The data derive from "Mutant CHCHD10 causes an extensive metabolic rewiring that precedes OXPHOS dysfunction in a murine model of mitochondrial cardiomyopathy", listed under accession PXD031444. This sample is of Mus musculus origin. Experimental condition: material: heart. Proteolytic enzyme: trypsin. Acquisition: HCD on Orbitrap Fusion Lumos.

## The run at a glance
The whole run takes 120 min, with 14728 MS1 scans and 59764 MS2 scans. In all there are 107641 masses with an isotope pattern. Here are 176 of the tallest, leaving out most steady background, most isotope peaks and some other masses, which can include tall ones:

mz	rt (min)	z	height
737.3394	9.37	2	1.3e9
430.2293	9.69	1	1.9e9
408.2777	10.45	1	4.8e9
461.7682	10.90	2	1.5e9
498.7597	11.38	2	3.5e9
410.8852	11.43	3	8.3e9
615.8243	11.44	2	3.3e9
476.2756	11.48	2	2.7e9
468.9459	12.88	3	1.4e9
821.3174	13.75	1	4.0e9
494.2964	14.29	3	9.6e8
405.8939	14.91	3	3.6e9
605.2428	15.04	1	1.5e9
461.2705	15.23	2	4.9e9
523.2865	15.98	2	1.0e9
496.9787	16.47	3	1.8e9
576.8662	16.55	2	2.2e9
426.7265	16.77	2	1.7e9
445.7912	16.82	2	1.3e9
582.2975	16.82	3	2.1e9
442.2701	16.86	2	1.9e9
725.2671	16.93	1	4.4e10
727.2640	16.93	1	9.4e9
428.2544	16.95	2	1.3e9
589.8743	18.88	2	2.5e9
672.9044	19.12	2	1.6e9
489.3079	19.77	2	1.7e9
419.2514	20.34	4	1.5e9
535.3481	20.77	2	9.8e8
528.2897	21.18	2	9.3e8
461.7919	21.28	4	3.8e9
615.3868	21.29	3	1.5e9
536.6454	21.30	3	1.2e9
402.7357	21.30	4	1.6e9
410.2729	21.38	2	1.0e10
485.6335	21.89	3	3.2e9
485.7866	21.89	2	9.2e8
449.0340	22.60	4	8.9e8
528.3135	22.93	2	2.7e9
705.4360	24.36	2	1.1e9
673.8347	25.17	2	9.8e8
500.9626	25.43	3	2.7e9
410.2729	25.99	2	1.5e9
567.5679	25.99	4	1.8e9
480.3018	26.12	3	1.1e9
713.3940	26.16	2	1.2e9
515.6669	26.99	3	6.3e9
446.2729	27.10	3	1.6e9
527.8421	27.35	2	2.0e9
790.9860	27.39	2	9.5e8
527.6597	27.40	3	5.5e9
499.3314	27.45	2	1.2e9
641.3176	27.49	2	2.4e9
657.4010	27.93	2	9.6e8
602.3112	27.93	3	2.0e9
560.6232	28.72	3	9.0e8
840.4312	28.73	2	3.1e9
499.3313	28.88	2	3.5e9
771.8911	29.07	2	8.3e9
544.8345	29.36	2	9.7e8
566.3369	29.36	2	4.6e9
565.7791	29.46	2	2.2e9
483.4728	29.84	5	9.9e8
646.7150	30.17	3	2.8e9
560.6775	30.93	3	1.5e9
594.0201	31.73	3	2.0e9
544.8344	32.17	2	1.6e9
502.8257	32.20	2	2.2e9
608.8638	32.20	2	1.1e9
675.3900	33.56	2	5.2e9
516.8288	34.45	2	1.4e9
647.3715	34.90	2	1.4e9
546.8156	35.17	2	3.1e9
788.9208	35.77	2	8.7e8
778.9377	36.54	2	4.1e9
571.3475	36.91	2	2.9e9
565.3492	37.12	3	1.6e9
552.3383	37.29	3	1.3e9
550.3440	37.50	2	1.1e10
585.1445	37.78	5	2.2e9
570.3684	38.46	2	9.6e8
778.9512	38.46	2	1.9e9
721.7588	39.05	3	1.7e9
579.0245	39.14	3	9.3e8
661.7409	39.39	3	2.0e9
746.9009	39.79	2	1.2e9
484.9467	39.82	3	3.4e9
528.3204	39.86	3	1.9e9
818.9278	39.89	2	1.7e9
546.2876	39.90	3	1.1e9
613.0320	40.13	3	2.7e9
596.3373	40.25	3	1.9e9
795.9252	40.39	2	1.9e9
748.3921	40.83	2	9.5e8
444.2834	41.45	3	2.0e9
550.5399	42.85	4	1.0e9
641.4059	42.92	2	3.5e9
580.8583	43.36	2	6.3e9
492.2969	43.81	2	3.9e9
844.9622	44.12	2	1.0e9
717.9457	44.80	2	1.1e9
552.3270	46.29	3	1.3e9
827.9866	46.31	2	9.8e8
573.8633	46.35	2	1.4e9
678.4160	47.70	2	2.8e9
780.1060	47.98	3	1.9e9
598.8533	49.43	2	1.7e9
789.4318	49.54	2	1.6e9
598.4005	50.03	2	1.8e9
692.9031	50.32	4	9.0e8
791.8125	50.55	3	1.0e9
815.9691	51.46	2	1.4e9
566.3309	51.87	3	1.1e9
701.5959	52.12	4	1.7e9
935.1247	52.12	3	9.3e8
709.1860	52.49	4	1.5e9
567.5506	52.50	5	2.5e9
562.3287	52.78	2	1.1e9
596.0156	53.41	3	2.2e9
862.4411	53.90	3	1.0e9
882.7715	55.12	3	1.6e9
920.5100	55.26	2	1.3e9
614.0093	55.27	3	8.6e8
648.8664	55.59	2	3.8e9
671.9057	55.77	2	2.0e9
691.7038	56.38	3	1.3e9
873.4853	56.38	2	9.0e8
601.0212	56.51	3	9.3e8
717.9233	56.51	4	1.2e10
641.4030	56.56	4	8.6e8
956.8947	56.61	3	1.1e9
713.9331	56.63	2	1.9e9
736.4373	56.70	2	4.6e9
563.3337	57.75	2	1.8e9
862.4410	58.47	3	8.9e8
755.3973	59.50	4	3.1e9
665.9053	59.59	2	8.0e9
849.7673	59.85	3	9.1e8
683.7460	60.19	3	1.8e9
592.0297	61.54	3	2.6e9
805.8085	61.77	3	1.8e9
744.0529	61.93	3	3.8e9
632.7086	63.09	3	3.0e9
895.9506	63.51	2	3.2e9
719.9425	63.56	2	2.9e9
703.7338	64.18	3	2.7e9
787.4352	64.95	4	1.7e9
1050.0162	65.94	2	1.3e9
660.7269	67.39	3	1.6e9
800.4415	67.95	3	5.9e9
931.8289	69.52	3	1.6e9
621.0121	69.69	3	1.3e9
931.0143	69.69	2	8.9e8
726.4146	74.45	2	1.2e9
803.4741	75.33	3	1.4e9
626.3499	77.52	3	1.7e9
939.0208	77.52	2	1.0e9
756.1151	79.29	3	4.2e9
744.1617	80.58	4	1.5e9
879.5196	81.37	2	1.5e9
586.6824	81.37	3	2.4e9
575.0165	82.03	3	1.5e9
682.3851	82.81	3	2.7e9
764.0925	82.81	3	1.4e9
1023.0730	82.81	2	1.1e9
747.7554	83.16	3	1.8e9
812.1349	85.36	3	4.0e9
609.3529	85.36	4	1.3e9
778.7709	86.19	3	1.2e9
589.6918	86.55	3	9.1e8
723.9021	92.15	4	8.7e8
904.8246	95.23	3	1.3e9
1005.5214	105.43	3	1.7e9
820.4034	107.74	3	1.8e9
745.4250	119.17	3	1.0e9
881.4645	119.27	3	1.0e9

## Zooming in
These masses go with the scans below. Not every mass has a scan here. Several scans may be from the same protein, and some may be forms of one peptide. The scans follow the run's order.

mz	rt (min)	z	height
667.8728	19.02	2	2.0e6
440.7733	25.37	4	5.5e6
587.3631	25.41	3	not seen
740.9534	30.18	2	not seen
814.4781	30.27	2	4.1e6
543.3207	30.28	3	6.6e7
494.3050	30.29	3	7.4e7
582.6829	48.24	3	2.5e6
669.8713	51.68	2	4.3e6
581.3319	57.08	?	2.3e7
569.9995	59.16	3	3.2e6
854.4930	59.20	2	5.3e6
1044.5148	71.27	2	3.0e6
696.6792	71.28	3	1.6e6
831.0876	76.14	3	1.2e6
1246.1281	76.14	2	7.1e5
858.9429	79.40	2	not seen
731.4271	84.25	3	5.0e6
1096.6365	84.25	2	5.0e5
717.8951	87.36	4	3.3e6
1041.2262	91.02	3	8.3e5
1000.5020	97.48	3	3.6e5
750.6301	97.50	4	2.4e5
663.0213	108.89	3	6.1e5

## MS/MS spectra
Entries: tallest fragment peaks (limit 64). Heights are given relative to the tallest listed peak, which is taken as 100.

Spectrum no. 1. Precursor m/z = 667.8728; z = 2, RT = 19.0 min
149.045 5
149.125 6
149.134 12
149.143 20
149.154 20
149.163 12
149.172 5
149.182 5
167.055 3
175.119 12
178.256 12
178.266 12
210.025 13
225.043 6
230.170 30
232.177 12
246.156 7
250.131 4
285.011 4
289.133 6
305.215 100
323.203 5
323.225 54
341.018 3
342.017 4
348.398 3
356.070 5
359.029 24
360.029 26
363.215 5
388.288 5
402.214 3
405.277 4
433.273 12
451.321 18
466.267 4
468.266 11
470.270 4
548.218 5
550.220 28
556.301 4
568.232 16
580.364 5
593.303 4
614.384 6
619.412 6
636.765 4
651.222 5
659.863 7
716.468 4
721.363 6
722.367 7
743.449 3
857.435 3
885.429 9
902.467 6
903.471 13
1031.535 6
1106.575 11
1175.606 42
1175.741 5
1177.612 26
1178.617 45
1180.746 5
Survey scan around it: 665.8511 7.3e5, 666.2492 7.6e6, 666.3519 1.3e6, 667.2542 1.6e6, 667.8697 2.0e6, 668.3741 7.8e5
Sequence: not identified

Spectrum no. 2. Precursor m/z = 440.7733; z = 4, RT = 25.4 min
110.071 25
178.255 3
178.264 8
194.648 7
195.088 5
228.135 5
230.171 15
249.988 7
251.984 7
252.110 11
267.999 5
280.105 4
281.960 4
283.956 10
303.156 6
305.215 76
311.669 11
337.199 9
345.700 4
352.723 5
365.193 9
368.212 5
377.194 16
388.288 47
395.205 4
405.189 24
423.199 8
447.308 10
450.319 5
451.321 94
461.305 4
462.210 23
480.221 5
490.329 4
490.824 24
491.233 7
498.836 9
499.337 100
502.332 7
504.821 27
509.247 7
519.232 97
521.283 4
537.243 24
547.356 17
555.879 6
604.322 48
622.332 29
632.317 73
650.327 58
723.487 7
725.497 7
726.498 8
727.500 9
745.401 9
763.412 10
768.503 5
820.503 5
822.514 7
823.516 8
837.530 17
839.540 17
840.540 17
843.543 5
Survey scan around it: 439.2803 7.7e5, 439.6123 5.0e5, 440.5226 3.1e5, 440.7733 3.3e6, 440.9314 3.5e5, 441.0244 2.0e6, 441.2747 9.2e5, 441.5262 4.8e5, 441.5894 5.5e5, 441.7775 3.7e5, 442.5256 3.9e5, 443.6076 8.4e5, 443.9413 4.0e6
Sequence: EGVHGGLINK[TMTpro]K[TMTpro]
How sure: secure
Source protein: Profilin-1 (Pfn1, P62962)
Fragment matches: 499.337 y3(2+); 519.232 b6-H2O; 451.321 y1; 305.215 cleaved tag; 632.317 b7-H2O; 650.327 b7; 622.332 a7; 110.071 imm H; 537.243 b6; 405.189 b4-H2O; 490.824 y3-NH3(2+); 462.210 b5-H2O; 547.356 internal NK[TMTpro]; 252.110 internal HGG; 763.412 b8; 745.401 b8-H2O; 365.193 internal HGGL; 423.199 b4; 509.247 a6; 555.879 y4(2+); 228.135 internal IN; 195.088 internal HG; 480.221 b5; 395.205 a4

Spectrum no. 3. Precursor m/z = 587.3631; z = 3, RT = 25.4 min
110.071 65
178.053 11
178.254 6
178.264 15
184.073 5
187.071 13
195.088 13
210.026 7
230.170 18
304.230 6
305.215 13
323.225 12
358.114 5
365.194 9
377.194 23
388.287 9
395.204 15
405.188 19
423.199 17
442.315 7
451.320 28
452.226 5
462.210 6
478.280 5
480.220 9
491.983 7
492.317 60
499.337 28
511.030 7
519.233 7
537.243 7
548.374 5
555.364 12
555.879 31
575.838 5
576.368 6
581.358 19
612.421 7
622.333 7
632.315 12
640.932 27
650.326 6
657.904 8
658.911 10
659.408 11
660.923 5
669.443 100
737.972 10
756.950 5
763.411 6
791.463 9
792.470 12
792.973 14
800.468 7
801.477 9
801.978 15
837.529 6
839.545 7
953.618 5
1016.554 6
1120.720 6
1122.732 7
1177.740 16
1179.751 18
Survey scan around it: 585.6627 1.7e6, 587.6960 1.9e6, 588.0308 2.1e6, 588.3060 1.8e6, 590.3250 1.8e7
Same neutral mass as scan 2, at another charge and at about the same time. The peaks in common include scan 2's b4, b5, b6, b7, b8, y1, y3(2+) and y4(2+).
Sequence: EGVHGGLINK[TMTpro]K[TMTpro]
How sure: secure
Source protein: Profilin-1 (Pfn1, P62962)
Fragment matches: 669.443 y7(2+); 110.071 imm H; 492.317 y8(3+); 555.879 y4(2+); 451.320 y1; 499.337 y3(2+); 640.932 y6(2+); 405.188 b4-H2O; 581.358 precursor-H2O(3+); 423.199 b4; 395.204 a4; 195.088 internal HG; 305.215 cleaved tag; 187.071 b2; 632.315 b7-H2O; 737.972 y8(2+); 365.194 internal HGGL; 480.220 b5; 519.233 b6-H2O; 612.421 y5(2+); 442.315 y2(2+); 622.333 a7; 537.243 b6; 650.326 b7; 462.210 b5-H2O; 763.411 b8; 660.923 y7-NH3(2+); 452.226 a5

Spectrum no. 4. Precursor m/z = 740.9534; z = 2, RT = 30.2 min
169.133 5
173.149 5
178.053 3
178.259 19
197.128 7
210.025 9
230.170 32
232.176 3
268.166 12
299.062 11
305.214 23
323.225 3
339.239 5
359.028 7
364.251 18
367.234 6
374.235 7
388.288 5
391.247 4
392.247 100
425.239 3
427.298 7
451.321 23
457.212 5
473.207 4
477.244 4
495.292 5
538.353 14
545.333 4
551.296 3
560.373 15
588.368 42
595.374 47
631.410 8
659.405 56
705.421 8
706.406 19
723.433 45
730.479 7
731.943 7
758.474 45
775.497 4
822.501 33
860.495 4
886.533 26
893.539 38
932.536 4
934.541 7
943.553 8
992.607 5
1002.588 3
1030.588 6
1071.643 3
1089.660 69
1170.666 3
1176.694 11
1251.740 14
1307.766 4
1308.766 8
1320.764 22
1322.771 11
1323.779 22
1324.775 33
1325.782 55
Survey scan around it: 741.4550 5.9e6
Sequence: [TMTpro]-SPVAVQGSK[TMTpro]
How sure: secure
Source protein: Delta(3,5)-Delta(2,4)-dienoyl-CoA isomerase, mitochondrial (Ech1, O35459)
Fragment matches: 392.247 b1; 1089.660 y8; 659.405 b4; 595.374 y3; 723.433 y4; 758.474 b5; 588.368 b3; 893.539 y6; 822.501 y5; 886.533 b6; 451.321 y1; 305.214 cleaved tag; 706.406 y4-NH3; 364.251 a1; 560.373 a3; 538.353 y2; 268.166 internal PVA; 631.410 a4; 943.553 b7; 705.421 y4-H2O; 731.943 precursor-H2O(2+); 730.479 a5; 197.128 internal PV; 1030.588 b8; 367.234 internal PVAV; 992.607 y7; 169.133 internal PV-CO; 495.292 internal PVAVQ; 545.333 y8(2+); 1071.643 y8-H2O; 1002.588 a8

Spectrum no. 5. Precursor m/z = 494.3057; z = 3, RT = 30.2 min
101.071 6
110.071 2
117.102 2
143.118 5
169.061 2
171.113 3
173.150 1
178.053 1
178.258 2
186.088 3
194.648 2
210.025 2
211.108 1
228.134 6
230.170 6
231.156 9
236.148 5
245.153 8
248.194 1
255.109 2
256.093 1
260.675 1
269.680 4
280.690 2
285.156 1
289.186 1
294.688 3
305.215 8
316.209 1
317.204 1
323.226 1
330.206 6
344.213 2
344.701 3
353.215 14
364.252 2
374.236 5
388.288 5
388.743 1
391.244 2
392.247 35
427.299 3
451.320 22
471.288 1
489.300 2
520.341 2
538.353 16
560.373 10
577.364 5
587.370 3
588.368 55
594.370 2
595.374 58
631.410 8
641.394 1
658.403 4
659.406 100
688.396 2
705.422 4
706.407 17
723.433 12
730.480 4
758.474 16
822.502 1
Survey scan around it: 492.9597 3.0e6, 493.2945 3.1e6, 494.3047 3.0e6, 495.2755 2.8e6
Same neutral mass as scan 4, at another charge and at about the same time. Shared peaks include that scan's b3, b4, b5, y1, y2, y3, y4 and y5.
Sequence: [TMTpro]-SPVAVQGSK[TMTpro]
How sure: secure
Source protein: Delta(3,5)-Delta(2,4)-dienoyl-CoA isomerase, mitochondrial (Ech1, O35459)
Fragment matches: 659.406 b4; 595.374 y3; 588.368 b3; 392.247 b1; 451.320 y1; 706.407 y4-NH3; 538.353 y2; 758.474 b5; 353.215 y4-H2O(2+); 723.433 y4; 560.373 a3; 631.410 a4; 305.215 cleaved tag; 228.134 internal VQ; 101.071 imm Q; 577.364 y3-H2O; 143.118 internal VA-CO; 269.680 y2(2+); 705.422 y4-H2O; 730.480 a5; 186.088 internal QG; 171.113 internal VA; 489.300 b2; 364.252 a1; 520.341 y2-H2O; 260.675 y2-H2O(2+); 289.186 y3-H2O(2+); 641.394 b4-H2O; 471.288 b2-H2O; 285.156 internal VQG; 822.502 y5

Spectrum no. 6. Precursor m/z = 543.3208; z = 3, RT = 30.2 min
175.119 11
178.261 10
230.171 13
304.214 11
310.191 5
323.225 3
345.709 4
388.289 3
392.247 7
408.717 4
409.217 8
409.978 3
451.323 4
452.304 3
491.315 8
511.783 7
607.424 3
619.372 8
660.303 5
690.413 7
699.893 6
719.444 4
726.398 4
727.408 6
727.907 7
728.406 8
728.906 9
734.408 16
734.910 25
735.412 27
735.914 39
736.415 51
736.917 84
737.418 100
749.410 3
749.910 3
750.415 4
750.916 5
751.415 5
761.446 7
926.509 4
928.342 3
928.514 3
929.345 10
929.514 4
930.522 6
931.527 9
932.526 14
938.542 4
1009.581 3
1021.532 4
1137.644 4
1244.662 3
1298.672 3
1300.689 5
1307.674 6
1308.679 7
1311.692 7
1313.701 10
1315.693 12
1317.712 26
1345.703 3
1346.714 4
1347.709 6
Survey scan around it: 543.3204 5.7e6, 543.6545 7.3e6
Sequence: [TMTpro]-SVQAAMEK[TMTpro]R
How sure: probable
Source protein: Delta(3,5)-Delta(2,4)-dienoyl-CoA isomerase, mitochondrial (Ech1, O35459)
Fragment matches: 304.214 y2(2+); 175.119 y1; 619.372 b3; 491.315 b2; 392.247 b1; 690.413 b4; 761.446 b5; 1021.532 b7; 1137.644 y7; 938.542 y5; 719.444 y3-NH3; 1009.581 y6; 607.424 y2

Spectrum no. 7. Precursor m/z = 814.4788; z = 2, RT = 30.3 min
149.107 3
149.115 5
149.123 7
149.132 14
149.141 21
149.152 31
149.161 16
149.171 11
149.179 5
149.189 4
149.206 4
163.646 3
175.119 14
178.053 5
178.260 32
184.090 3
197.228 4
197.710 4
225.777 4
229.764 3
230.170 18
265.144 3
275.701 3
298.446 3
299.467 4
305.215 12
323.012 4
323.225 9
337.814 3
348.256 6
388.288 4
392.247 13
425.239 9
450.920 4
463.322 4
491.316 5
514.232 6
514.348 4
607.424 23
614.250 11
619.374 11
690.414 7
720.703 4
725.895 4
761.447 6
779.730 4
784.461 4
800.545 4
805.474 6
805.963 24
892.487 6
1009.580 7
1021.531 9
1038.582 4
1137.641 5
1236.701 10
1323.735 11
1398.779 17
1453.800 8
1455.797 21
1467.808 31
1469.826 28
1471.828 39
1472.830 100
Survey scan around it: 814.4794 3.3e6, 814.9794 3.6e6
Same neutral mass as scan 6, at another charge and at about the same time. The peaks in common include that scan's b3, b4, b5, b7, y1, y2, y6 and y7.
Sequence: [TMTpro]-SVQAAMEK[TMTpro]R
How sure: secure
Source protein: Delta(3,5)-Delta(2,4)-dienoyl-CoA isomerase, mitochondrial (Ech1, O35459)
Fragment matches: 805.963 precursor-NH3(2+); 607.424 y2; 175.119 y1; 392.247 b1; 305.215 cleaved tag; 619.374 b3; 1236.701 y8; 1021.531 b7; 1009.580 y6; 690.414 b4; 805.474 precursor-H2O(2+); 892.487 b6; 761.447 b5; 491.316 b2; 1137.641 y7; 463.322 a2

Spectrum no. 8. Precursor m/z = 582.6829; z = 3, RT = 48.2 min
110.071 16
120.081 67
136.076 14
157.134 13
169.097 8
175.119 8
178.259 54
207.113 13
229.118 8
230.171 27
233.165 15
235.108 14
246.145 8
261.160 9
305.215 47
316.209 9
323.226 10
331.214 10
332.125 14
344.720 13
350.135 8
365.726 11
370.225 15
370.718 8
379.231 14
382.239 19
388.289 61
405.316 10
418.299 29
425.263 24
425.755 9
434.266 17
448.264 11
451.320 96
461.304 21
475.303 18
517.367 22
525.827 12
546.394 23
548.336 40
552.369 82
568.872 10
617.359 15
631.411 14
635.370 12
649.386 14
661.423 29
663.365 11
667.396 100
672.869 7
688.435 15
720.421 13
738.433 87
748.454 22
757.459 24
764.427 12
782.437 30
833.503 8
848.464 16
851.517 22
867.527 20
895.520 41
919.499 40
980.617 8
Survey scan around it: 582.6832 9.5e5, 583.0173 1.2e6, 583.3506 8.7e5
Sequence: LK[TMTpro]DSFLADTK[TMTpro]
How sure: secure
Source protein: Corticosteroid-binding globulin (Serpina6, Q06770)
Fragment matches: 667.396 y3; 451.320 y1; 738.433 y4; 552.369 y2; 120.081 imm F; 305.215 cleaved tag; 895.520 b5; 548.336 internal K[TMTpro]D; 782.437 internal K[TMTpro]DSF; 661.423 b3; 546.394 b2; 748.454 b4; 851.517 y5; 867.527 a5; 617.359 internal K[TMTpro]DS-H2O; 233.165 internal FL-CO; 235.108 internal SF; 332.125 internal DSF-H2O; 649.386 y3-H2O; 207.113 internal SF-CO; 720.421 y4-H2O; 635.370 internal K[TMTpro]DS; 365.726 b4-H2O(2+); 448.264 b5(2+); 331.214 b3(2+); 261.160 internal FL; 350.135 internal DSF; 833.503 y5-H2O

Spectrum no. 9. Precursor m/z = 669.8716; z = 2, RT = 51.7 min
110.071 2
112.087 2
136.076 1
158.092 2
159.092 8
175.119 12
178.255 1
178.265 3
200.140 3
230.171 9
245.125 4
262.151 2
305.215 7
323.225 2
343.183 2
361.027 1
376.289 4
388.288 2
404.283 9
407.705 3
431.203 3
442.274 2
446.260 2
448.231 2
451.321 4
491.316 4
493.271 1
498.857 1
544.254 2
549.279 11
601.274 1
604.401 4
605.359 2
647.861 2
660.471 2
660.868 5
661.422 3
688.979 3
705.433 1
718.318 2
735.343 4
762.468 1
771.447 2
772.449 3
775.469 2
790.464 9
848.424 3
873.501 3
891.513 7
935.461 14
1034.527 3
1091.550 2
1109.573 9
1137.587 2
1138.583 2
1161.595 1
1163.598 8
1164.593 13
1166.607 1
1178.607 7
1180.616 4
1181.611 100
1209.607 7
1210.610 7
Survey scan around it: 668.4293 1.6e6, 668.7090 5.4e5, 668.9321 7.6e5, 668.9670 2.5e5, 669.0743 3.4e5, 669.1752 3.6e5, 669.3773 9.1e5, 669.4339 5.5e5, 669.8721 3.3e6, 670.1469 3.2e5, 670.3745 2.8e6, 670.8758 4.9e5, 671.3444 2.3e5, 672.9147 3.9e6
Sequence: [TMTpro]-VSLGETWSR
How sure: secure
Source protein: Peroxisomal acyl-coenzyme A oxidase 2 (Acox2, Q9QXD1)
Fragment matches: 935.461 y8; 175.119 y1; 549.279 y4; 404.283 b1; 790.464 b5; 159.092 imm W; 305.215 cleaved tag; 891.513 b6; 660.868 precursor-H2O(2+); 376.289 a1; 245.125 y2-NH3; 491.316 b2; 604.401 b3; 735.343 y6; 661.422 b4; 772.449 b5-H2O; 431.203 y3-NH3; 848.424 y7; 873.501 b6-H2O; 262.151 y2; 448.231 y3; 158.092 y1-NH3; 112.087 imm R-NH3; 718.318 y6-NH3; 762.468 a5

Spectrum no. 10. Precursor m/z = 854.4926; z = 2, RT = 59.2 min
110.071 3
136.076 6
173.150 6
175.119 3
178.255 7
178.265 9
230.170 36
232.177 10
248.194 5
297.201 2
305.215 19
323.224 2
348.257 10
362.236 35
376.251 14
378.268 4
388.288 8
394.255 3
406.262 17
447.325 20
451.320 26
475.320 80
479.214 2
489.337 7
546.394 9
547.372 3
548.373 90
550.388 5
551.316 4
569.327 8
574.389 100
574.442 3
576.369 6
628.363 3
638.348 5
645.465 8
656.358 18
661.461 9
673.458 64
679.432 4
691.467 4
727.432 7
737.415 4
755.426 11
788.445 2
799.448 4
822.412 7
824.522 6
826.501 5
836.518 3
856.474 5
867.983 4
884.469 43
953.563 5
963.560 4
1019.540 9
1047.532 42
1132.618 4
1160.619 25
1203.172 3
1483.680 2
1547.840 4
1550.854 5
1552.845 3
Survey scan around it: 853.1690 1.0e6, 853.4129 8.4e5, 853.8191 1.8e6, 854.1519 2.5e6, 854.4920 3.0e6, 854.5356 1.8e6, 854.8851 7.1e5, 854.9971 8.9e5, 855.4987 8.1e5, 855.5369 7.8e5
Sequence: [TMTpro]-TYSVEYLPK[TMTpro]
How sure: secure
Source protein: Filamin-B (Flnb, Q80X90)
Fragment matches: 548.373 y2; 884.469 b5; 1047.532 b6; 451.320 y1; 1160.619 b7; 305.215 cleaved tag; 656.358 b3; 406.262 b1; 755.426 b4; 661.461 y3; 1019.540 a6; 569.327 b2; 727.432 a4; 136.076 imm Y; 824.522 y4; 953.563 y5; 856.474 a5; 638.348 b3-H2O; 737.415 b4-H2O; 1132.618 a7; 378.268 a1; 551.316 b2-H2O; 628.363 a3; 479.214 internal YSVE

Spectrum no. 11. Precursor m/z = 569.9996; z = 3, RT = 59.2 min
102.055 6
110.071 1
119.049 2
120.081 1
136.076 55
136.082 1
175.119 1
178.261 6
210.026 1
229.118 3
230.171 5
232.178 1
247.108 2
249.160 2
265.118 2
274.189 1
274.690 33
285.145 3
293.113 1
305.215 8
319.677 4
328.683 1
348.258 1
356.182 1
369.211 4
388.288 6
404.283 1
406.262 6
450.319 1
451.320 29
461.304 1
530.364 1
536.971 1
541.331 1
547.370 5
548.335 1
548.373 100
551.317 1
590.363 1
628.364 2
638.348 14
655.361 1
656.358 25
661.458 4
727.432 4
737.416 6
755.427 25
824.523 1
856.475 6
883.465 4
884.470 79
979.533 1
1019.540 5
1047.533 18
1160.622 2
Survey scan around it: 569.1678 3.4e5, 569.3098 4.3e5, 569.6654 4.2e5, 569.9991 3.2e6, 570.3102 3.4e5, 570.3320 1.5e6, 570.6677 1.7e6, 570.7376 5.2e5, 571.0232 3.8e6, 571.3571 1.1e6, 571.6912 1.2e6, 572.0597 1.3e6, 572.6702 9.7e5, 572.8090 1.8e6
Same neutral mass as scan 10, at another charge and at about the same time. Shared peaks include scan 10's b4, b5, b6, b7, y1, y2, y3 and y4.
Sequence: [TMTpro]-TYSVEYLPK[TMTpro]
How sure: secure
Source protein: Filamin-B (Flnb, Q80X90)
Fragment matches: 548.373 y2; 884.470 b5; 136.076 imm Y; 274.690 y2(2+); 451.320 y1; 755.427 b4; 656.358 b3; 1047.533 b6; 638.348 b3-H2O; 305.215 cleaved tag; 856.475 a5; 102.055 imm E; 406.262 b1; 737.416 b4-H2O; 1019.540 a6; 727.432 a4; 661.458 y3; 229.118 internal VE; 265.118 internal EY-CO; 1160.622 b7; 628.364 a3; 541.331 a2; 551.317 b2-H2O; 530.364 y2-H2O; 293.113 internal EY; 824.523 y4

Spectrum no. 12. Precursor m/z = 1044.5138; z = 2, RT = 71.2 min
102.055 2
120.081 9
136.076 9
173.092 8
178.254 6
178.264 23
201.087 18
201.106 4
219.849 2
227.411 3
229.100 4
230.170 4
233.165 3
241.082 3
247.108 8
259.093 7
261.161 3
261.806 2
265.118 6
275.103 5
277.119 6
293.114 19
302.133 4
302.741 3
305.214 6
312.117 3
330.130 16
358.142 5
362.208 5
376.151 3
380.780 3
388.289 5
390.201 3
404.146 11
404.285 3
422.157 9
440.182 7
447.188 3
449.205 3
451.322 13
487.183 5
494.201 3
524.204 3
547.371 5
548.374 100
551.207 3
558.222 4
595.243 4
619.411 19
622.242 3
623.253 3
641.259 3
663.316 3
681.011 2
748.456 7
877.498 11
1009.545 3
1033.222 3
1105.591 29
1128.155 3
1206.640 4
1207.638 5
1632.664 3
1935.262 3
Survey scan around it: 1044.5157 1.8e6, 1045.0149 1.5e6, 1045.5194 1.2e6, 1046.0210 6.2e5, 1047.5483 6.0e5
Sequence: AEEYEFLTPMEEAPK[TMTpro]
How sure: secure
Source protein: Rho GDP-dissociation inhibitor 1 (Arhgdia, Q99PT1)
Fragment matches: 548.374 y2; 1105.591 y7; 293.114 internal EY; 619.411 y3; 201.087 b2; 330.130 b3; 451.322 y1; 877.498 y5; 404.146 internal EEY-H2O; 136.076 imm Y; 120.081 imm F; 422.157 internal EEY; 173.092 a2; 748.456 y4; 259.093 internal EE; 440.182 internal YEF; 277.119 internal EF; 305.214 cleaved tag; 265.118 internal EY-CO; 358.142 internal PME; 487.183 internal PMEE; 362.208 internal FLT; 1207.638 y8 iso1; 275.103 internal EY-H2O; 201.106 internal PM-CO; 229.100 internal PM; 302.133 a3; 1206.640 y8; 558.222 internal PMEEA; 261.161 internal FL; 622.242 b5; 233.165 internal FL-CO; 241.082 internal EE-H2O; 312.117 b3-H2O; 390.201 internal EFL; 102.055 imm E

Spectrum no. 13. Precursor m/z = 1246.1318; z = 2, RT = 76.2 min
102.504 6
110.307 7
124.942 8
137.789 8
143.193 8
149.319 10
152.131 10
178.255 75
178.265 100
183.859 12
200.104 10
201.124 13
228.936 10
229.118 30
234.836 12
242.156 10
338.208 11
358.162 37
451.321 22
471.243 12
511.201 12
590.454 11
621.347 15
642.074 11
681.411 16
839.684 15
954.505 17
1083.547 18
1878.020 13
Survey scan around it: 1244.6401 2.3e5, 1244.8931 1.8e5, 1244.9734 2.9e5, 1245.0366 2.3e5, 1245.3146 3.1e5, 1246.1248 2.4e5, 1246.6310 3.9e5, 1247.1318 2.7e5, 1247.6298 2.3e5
Sequence: VEEILAQADYLYESGETEK[TMTpro]
How sure: probable
Source protein: Regulator of microtubule dynamics protein 1 (Rmdn1, Q9DCV4)
Fragment matches: 358.162 b3; 229.118 b2; 451.321 y1; 1083.547 y7; 954.505 y6; 681.411 y3; 201.124 a2; 471.243 b4

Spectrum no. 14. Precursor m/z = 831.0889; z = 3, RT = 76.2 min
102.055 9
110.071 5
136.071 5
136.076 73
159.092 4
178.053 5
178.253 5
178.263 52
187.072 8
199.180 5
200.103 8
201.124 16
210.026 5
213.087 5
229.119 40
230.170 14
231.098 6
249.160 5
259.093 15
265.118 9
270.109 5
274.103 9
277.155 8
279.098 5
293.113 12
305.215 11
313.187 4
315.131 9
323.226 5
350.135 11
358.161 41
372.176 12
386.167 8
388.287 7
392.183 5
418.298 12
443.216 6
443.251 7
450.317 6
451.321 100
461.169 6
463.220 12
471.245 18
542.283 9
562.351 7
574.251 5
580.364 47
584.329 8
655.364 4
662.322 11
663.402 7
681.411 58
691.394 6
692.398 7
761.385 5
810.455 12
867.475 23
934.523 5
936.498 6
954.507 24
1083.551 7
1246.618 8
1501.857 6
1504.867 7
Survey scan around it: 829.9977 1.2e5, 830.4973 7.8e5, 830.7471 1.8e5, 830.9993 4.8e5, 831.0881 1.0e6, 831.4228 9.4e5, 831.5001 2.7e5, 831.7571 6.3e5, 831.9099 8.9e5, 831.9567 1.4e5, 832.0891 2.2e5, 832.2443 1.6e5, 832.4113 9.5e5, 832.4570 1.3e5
Same neutral mass as scan 13, in a different charge state and at about the same time. The peaks in common include that scan's b2, b3, b4, y1, y3, y6 and y7.
Sequence: VEEILAQADYLYESGETEK[TMTpro]
How sure: secure
Source protein: Regulator of microtubule dynamics protein 1 (Rmdn1, Q9DCV4)
Fragment matches: 451.321 y1; 136.076 imm Y; 681.411 y3; 580.364 y2; 358.161 b3; 229.119 b2; 954.507 y6; 867.475 y5; 471.245 b4; 201.124 a2; 259.093 internal EE; 372.176 internal EEI; 810.455 y4; 293.113 internal YE; 463.220 internal ADYL; 305.215 cleaved tag; 350.135 internal ADY; 315.131 internal QAD; 542.283 y7(2+); 274.103 internal ESG; 265.118 internal YE-CO; 102.055 imm E; 200.103 internal AQ; 187.072 internal AD; 1246.618 y8; 584.329 b5; 277.155 internal YL; 386.167 internal AQAD; 663.402 y3-H2O; 443.251 a4; 1083.551 y7; 562.351 y2-H2O; 936.498 y6-H2O; 231.098 internal ET; 279.098 internal DY; 249.160 internal YL-CO; 392.183 internal DYL; 213.087 internal ET-H2O; 313.187 internal LAQ; 655.364 b6

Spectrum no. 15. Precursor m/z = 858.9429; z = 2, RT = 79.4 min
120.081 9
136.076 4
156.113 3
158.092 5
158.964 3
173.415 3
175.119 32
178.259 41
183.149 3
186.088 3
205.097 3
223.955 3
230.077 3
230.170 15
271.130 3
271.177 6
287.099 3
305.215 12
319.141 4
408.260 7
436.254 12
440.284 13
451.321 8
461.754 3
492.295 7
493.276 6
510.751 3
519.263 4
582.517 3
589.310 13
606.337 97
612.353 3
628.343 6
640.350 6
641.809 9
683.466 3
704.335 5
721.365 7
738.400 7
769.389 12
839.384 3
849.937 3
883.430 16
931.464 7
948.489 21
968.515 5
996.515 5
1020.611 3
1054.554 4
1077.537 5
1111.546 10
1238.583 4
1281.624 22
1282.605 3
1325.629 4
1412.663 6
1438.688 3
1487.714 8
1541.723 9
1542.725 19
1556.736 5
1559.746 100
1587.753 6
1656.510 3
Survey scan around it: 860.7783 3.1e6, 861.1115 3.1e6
Sequence: [TMTpro]-MGFENIDNGFLR
How sure: secure
Source protein: Peroxisomal acyl-coenzyme A oxidase 2 (Acox2, Q9QXD1)
Fragment matches: 606.337 y5; 175.119 y1; 1281.624 y11; 948.489 y8; 883.430 b5; 589.310 y5-NH3; 769.389 b4; 436.254 b1; 305.215 cleaved tag; 1111.546 b7; 120.081 imm F; 408.260 a1; 721.365 y6; 931.464 y8-NH3; 492.295 y4; 271.177 y2-NH3; 493.276 b2; 640.350 b3; 1412.663 b10-NH3; 704.335 y6-NH3; 1077.537 y9; 158.092 y1-NH3; 996.515 b6; 968.515 a6; 319.141 internal NGF; 612.353 a3; 287.099 internal DNG; 1282.605 b9; 205.097 internal GF; 849.937 precursor-H2O(2+); 230.077 internal DN

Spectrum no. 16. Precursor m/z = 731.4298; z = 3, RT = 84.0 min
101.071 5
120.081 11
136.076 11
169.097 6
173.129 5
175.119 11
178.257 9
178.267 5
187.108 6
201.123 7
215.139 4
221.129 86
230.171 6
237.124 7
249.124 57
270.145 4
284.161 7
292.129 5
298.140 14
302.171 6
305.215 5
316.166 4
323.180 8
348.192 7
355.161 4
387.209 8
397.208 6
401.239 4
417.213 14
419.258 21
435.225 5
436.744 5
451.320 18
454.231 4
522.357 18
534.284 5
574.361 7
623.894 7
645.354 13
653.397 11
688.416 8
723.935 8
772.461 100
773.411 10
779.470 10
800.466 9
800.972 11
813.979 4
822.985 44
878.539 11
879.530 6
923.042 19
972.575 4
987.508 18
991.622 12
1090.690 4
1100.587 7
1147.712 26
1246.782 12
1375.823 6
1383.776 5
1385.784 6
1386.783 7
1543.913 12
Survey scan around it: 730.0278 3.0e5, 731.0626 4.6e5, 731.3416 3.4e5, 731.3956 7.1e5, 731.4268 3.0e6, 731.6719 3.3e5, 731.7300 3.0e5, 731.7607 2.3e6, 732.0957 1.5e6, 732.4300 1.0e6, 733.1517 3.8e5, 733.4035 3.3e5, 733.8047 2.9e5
Sequence: TFVSITPAEVGVLVGK[TMTpro]DR
How sure: secure
Source protein: Profilin-1 (Pfn1, P62962)
Fragment matches: 772.461 y12(2+); 221.129 a2; 249.124 b2; 822.985 y13(2+); 1147.712 y8; 923.042 y15(2+); 298.140 internal PAE; 417.213 b4-H2O; 991.622 y6; 1246.782 y9; 1543.913 y12; 175.119 y1; 120.081 imm F; 878.539 y5; 779.470 y4; 723.935 y11(2+); 688.416 y10(2+); 623.894 y9(2+); 201.123 internal SI; 574.361 y8(2+); 348.192 b3; 284.161 internal SIT-H2O; 397.208 internal PAEV; 302.171 internal SIT; 169.097 internal PA; 879.530 y14(2+); 187.108 internal VS; 1375.823 y10; 173.129 internal SI-CO; 305.215 cleaved tag; 435.225 b4; 972.575 y16(2+); 215.139 internal IT; 1090.690 y7; 270.145 internal TPA; 813.979 y13-H2O(2+); 454.231 internal PAEVG; 401.239 internal VSIT

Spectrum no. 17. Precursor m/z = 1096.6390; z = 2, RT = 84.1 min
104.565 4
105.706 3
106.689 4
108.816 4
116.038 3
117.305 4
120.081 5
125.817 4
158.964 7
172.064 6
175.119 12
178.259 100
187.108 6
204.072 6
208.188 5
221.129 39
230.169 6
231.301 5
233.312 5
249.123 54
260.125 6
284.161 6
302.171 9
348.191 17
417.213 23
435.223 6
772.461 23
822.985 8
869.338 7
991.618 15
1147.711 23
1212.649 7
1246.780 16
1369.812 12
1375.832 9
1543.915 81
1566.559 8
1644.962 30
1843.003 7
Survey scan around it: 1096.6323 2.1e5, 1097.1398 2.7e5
The same neutral mass as scan 16, in a different charge state and at about the same time. Shared peaks include that scan's y1, y6, y8, y9, y10, y12, y12(2+) and y13(2+).
Sequence: TFVSITPAEVGVLVGK[TMTpro]DR
How sure: secure
Source protein: Profilin-1 (Pfn1, P62962)
Fragment matches: 1543.915 y12; 249.123 b2; 221.129 a2; 1644.962 y13; 1147.711 y8; 772.461 y12(2+); 417.213 b4-H2O; 348.191 b3; 1246.780 y9; 991.618 y6; 175.119 y1; 1375.832 y10; 302.171 internal SIT; 822.985 y13(2+); 435.223 b4; 187.108 internal VS; 284.161 internal SIT-H2O; 120.081 imm F

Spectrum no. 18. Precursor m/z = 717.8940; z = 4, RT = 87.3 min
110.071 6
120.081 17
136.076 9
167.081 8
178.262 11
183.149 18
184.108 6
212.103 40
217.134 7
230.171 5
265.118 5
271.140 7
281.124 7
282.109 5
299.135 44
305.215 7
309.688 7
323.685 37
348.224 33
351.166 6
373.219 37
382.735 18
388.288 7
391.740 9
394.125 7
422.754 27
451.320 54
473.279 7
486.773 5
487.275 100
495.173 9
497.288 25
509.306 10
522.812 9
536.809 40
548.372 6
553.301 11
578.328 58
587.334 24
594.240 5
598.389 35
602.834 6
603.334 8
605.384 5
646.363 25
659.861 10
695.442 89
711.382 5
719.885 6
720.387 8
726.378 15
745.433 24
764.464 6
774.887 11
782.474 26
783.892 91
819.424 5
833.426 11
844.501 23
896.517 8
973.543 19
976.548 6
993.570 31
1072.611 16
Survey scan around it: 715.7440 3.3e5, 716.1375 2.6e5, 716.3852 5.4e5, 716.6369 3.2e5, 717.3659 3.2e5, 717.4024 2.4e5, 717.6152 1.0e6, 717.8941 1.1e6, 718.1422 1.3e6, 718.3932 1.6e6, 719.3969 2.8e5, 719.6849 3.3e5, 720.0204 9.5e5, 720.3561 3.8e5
Sequence: [TMTpro]-GFHVVEVTYDDVPIPNSPFK[TMTpro]
How sure: secure
Source protein: Filamin-B (Flnb, Q80X90)
Fragment matches: 487.275 b6(2+); 783.892 b11(2+); 695.442 y3; 578.328 b8-H2O(2+); 451.320 y1; 299.135 internal PNS; 536.809 b7(2+); 212.103 internal PN; 323.685 b3(2+); 373.219 b4(2+); 598.389 y2; 348.224 y3(2+); 993.570 y6; 422.754 b5(2+); 782.474 y4; 497.288 y6(2+); 646.363 b3; 745.433 b4; 587.334 b8(2+); 844.501 b5; 973.543 b6; 382.735 y4-H2O(2+); 120.081 imm F; 1072.611 b7; 726.378 b10(2+); 774.887 b11-H2O(2+); 833.426 b12(2+); 509.306 b2; 659.861 b9-H2O(2+); 391.740 y4(2+); 495.173 internal TYDD; 136.076 imm Y; 896.517 y5; 281.124 internal PNS-H2O; 394.125 internal YDD; 305.215 cleaved tag; 184.108 internal PN-CO; 764.464 y4-H2O; 976.548 y6-NH3; 110.071 imm H; 265.118 internal TY

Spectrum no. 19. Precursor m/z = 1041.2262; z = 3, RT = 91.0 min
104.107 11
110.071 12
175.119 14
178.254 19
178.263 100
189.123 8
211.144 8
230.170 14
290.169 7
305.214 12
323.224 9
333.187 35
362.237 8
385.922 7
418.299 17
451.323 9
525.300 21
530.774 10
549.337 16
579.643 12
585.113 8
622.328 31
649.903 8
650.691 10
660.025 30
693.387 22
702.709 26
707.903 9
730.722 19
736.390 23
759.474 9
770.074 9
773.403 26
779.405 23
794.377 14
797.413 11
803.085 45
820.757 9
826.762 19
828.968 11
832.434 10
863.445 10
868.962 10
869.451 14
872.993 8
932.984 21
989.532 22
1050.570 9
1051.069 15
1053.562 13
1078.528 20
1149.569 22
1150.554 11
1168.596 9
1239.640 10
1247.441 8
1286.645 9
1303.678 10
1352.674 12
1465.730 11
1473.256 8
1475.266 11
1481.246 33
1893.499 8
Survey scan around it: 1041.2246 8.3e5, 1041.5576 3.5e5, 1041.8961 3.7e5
Sequence: [TMTpro]-GYPAHTEEDK[TMTpro]QIQTEAAQLLTGL
How sure: secure
Source protein: Regulator of microtubule dynamics protein 1 (Rmdn1, Q9DCV4)
Fragment matches: 693.387 b4; 989.532 b12(2+); 932.984 b11(2+); 525.300 b2; 1053.562 b13(2+); 305.214 cleaved tag; 110.071 imm H; 1239.640 b17(2+); 1303.678 b18(2+); 530.774 b7(2+); 868.962 b10(2+); 1168.596 b15(2+); 362.237 b1; 189.123 y2; 290.169 y3
Likely interfering peptide: [TMTpro]-LMPLLRQEELESVEAGVQGGAFEGTR, charge 3, m/z 1040.88; its peaks: 175.119 y1; 333.187 y3; 549.337 b2; 759.474 b4; 794.377 y8; 1078.528 y11; 1149.569 y12

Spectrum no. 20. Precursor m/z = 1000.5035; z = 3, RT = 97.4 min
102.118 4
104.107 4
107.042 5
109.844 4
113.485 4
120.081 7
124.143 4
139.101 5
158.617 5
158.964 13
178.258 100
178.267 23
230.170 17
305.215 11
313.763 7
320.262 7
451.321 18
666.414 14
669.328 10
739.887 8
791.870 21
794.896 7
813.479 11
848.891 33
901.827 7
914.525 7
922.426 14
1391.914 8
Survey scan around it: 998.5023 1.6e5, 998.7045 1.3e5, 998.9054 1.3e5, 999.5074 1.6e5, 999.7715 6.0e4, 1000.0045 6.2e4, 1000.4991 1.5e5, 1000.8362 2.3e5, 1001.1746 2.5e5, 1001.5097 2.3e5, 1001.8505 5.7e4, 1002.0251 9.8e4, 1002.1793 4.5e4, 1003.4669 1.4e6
Sequence: [TMTpro]-NRPEEFMEMNNFIETFSQK[TMTpro]
How sure: probable
Source protein: Sorting nexin-7 (Snx7, Q9CY18)
Fragment matches: 848.891 b11(2+); 791.870 b10(2+); 451.321 y1; 666.414 y3; 922.426 b12(2+); 813.479 y4; 305.215 cleaved tag; 669.328 b8(2+); 914.525 y5; 120.081 imm F

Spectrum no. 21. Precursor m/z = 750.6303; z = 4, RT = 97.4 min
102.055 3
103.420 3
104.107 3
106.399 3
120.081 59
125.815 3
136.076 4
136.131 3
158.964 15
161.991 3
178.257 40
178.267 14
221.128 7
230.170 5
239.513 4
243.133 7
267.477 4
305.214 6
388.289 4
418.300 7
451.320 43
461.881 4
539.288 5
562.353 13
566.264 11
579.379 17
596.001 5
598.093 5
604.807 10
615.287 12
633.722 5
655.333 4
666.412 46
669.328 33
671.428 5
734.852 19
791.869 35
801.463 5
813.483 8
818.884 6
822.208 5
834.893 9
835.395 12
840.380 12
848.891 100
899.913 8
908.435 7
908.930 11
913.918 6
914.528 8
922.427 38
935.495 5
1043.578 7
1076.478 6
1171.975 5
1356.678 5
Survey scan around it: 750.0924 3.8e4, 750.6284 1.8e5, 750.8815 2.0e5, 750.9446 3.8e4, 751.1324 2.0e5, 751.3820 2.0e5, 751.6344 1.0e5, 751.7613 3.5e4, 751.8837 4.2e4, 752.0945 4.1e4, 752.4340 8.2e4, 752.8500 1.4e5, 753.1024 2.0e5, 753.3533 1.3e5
The same neutral mass as scan 20, at another charge and at about the same time. The peaks in common include scan 20's b8(2+), b10(2+), b11(2+), b12(2+), y1, y3, y4 and y5.
Sequence: [TMTpro]-NRPEEFMEMNNFIETFSQK[TMTpro]
How sure: secure
Source protein: Sorting nexin-7 (Snx7, Q9CY18)
Fragment matches: 848.891 b11(2+); 120.081 imm F; 666.412 y3; 451.320 y1; 922.427 b12(2+); 791.869 b10(2+); 669.328 b8(2+); 734.852 b9(2+); 579.379 y2; 562.353 y2-NH3; 840.380 b11-NH3(2+); 604.807 b7(2+); 914.528 y5; 813.483 y4; 1043.578 y6; 243.133 internal IE; 913.918 b12-NH3(2+); 305.214 cleaved tag; 539.288 b6(2+); 801.463 b4; 102.055 imm E

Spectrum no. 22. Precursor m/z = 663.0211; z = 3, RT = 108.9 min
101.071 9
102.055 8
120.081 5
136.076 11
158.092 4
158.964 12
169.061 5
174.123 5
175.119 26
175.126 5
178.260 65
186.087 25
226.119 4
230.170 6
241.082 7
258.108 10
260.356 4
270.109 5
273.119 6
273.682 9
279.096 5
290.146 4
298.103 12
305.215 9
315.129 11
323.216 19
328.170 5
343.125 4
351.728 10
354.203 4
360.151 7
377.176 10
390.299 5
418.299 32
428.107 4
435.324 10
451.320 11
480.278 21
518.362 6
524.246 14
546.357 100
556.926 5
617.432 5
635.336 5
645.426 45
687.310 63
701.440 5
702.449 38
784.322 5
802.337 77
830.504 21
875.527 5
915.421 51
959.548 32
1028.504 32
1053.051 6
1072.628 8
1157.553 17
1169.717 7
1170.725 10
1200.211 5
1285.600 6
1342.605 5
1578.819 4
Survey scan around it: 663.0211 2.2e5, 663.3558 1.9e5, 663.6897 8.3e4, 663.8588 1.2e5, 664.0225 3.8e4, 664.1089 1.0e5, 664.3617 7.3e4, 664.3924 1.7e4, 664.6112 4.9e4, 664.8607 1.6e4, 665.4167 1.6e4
Sequence: [TMTpro]-LQVGQELIDYFSDR
How sure: secure
Source protein: CLIP-associating protein 1 (Clasp1, Q80TV8)
Fragment matches: 546.357 b2; 802.337 y6; 687.310 y5; 915.421 y7; 645.426 b3; 702.449 b4; 959.548 b6; 1028.504 y8; 418.299 b1; 175.119 y1; 186.087 internal GQ; 830.504 b5; 1157.553 y9; 524.246 y4; 136.076 imm Y; 315.129 internal GQE; 258.108 internal QE; 377.176 y3; 305.215 cleaved tag; 101.071 imm Q; 1072.628 b7; 102.055 imm E; 360.151 y3-NH3; 1285.600 y10; 518.362 a2; 273.119 y2-NH3; 279.096 internal DY; 120.081 imm F; 784.322 y6-H2O; 617.432 a3; 290.146 y2; 158.092 y1-NH3

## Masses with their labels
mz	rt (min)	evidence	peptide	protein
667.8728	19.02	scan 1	no label	-
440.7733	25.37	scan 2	EGVHGGLINK[TMTpro]K[TMTpro]	Pfn1
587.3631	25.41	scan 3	EGVHGGLINK[TMTpro]K[TMTpro]	Pfn1
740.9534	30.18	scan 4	[TMTpro]-SPVAVQGSK[TMTpro]	Ech1
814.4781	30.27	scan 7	[TMTpro]-SVQAAMEK[TMTpro]R	Ech1
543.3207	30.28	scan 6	[TMTpro]-SVQAAMEK[TMTpro]R	Ech1
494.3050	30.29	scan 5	[TMTpro]-SPVAVQGSK[TMTpro]	Ech1
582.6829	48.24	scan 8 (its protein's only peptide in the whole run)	LK[TMTpro]DSFLADTK[TMTpro]	Serpina6 (rests on one peptide)
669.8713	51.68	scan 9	[TMTpro]-VSLGETWSR	Acox2
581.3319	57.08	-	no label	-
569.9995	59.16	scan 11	[TMTpro]-TYSVEYLPK[TMTpro]	Flnb
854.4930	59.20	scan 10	[TMTpro]-TYSVEYLPK[TMTpro]	Flnb
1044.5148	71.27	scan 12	AEEYEFLTPMEEAPK[TMTpro]	Arhgdia
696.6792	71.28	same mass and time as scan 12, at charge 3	AEEYEFLTPMEEAPK[TMTpro]	Arhgdia
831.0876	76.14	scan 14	VEEILAQADYLYESGETEK[TMTpro]	Rmdn1
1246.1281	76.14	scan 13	VEEILAQADYLYESGETEK[TMTpro]	Rmdn1
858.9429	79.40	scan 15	[TMTpro]-MGFENIDNGFLR	Acox2
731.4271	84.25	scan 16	TFVSITPAEVGVLVGK[TMTpro]DR	Pfn1
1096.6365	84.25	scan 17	TFVSITPAEVGVLVGK[TMTpro]DR	Pfn1
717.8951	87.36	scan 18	[TMTpro]-GFHVVEVTYDDVPIPNSPFK[TMTpro]	Flnb
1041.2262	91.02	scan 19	[TMTpro]-GYPAHTEEDK[TMTpro]QIQTEAAQLLTGL	Rmdn1
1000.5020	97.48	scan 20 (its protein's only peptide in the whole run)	[TMTpro]-NRPEEFMEMNNFIETFSQK[TMTpro]	Snx7 (rests on one peptide)
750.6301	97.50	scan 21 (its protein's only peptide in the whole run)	[TMTpro]-NRPEEFMEMNNFIETFSQK[TMTpro]	Snx7 (rests on one peptide)
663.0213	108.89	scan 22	[TMTpro]-LQVGQELIDYFSDR	Clasp1

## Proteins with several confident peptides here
- Scans 2, 3, 16 and 17: 2 peptides of Profilin-1 (Pfn1, P62962). These scans cover residues 39-56 and 117-127 of its 140 residues.
- Scans 4, 5, 6 and 7: 2 peptides of Delta(3,5)-Delta(2,4)-dienoyl-CoA isomerase, mitochondrial (Ech1, O35459). These scans cover residues 267-275 and 309-317 of its 327 residues.
- Scans 9 and 15: 2 peptides of Peroxisomal acyl-coenzyme A oxidase 2 (Acox2, Q9QXD1). These scans cover residues 8-16 and 245-256 of its 681 residues.
- Scans 10, 11 and 18: 2 peptides of Filamin-B (Flnb, Q80X90). These scans cover residues 314-322 and 1300-1319 of its 2602 residues.
- Scans 13, 14 and 19: 2 peptides of Regulator of microtubule dynamics protein 1 (Rmdn1, Q9DCV4). These scans cover residues 78-96 and 283-305 of its 305 residues.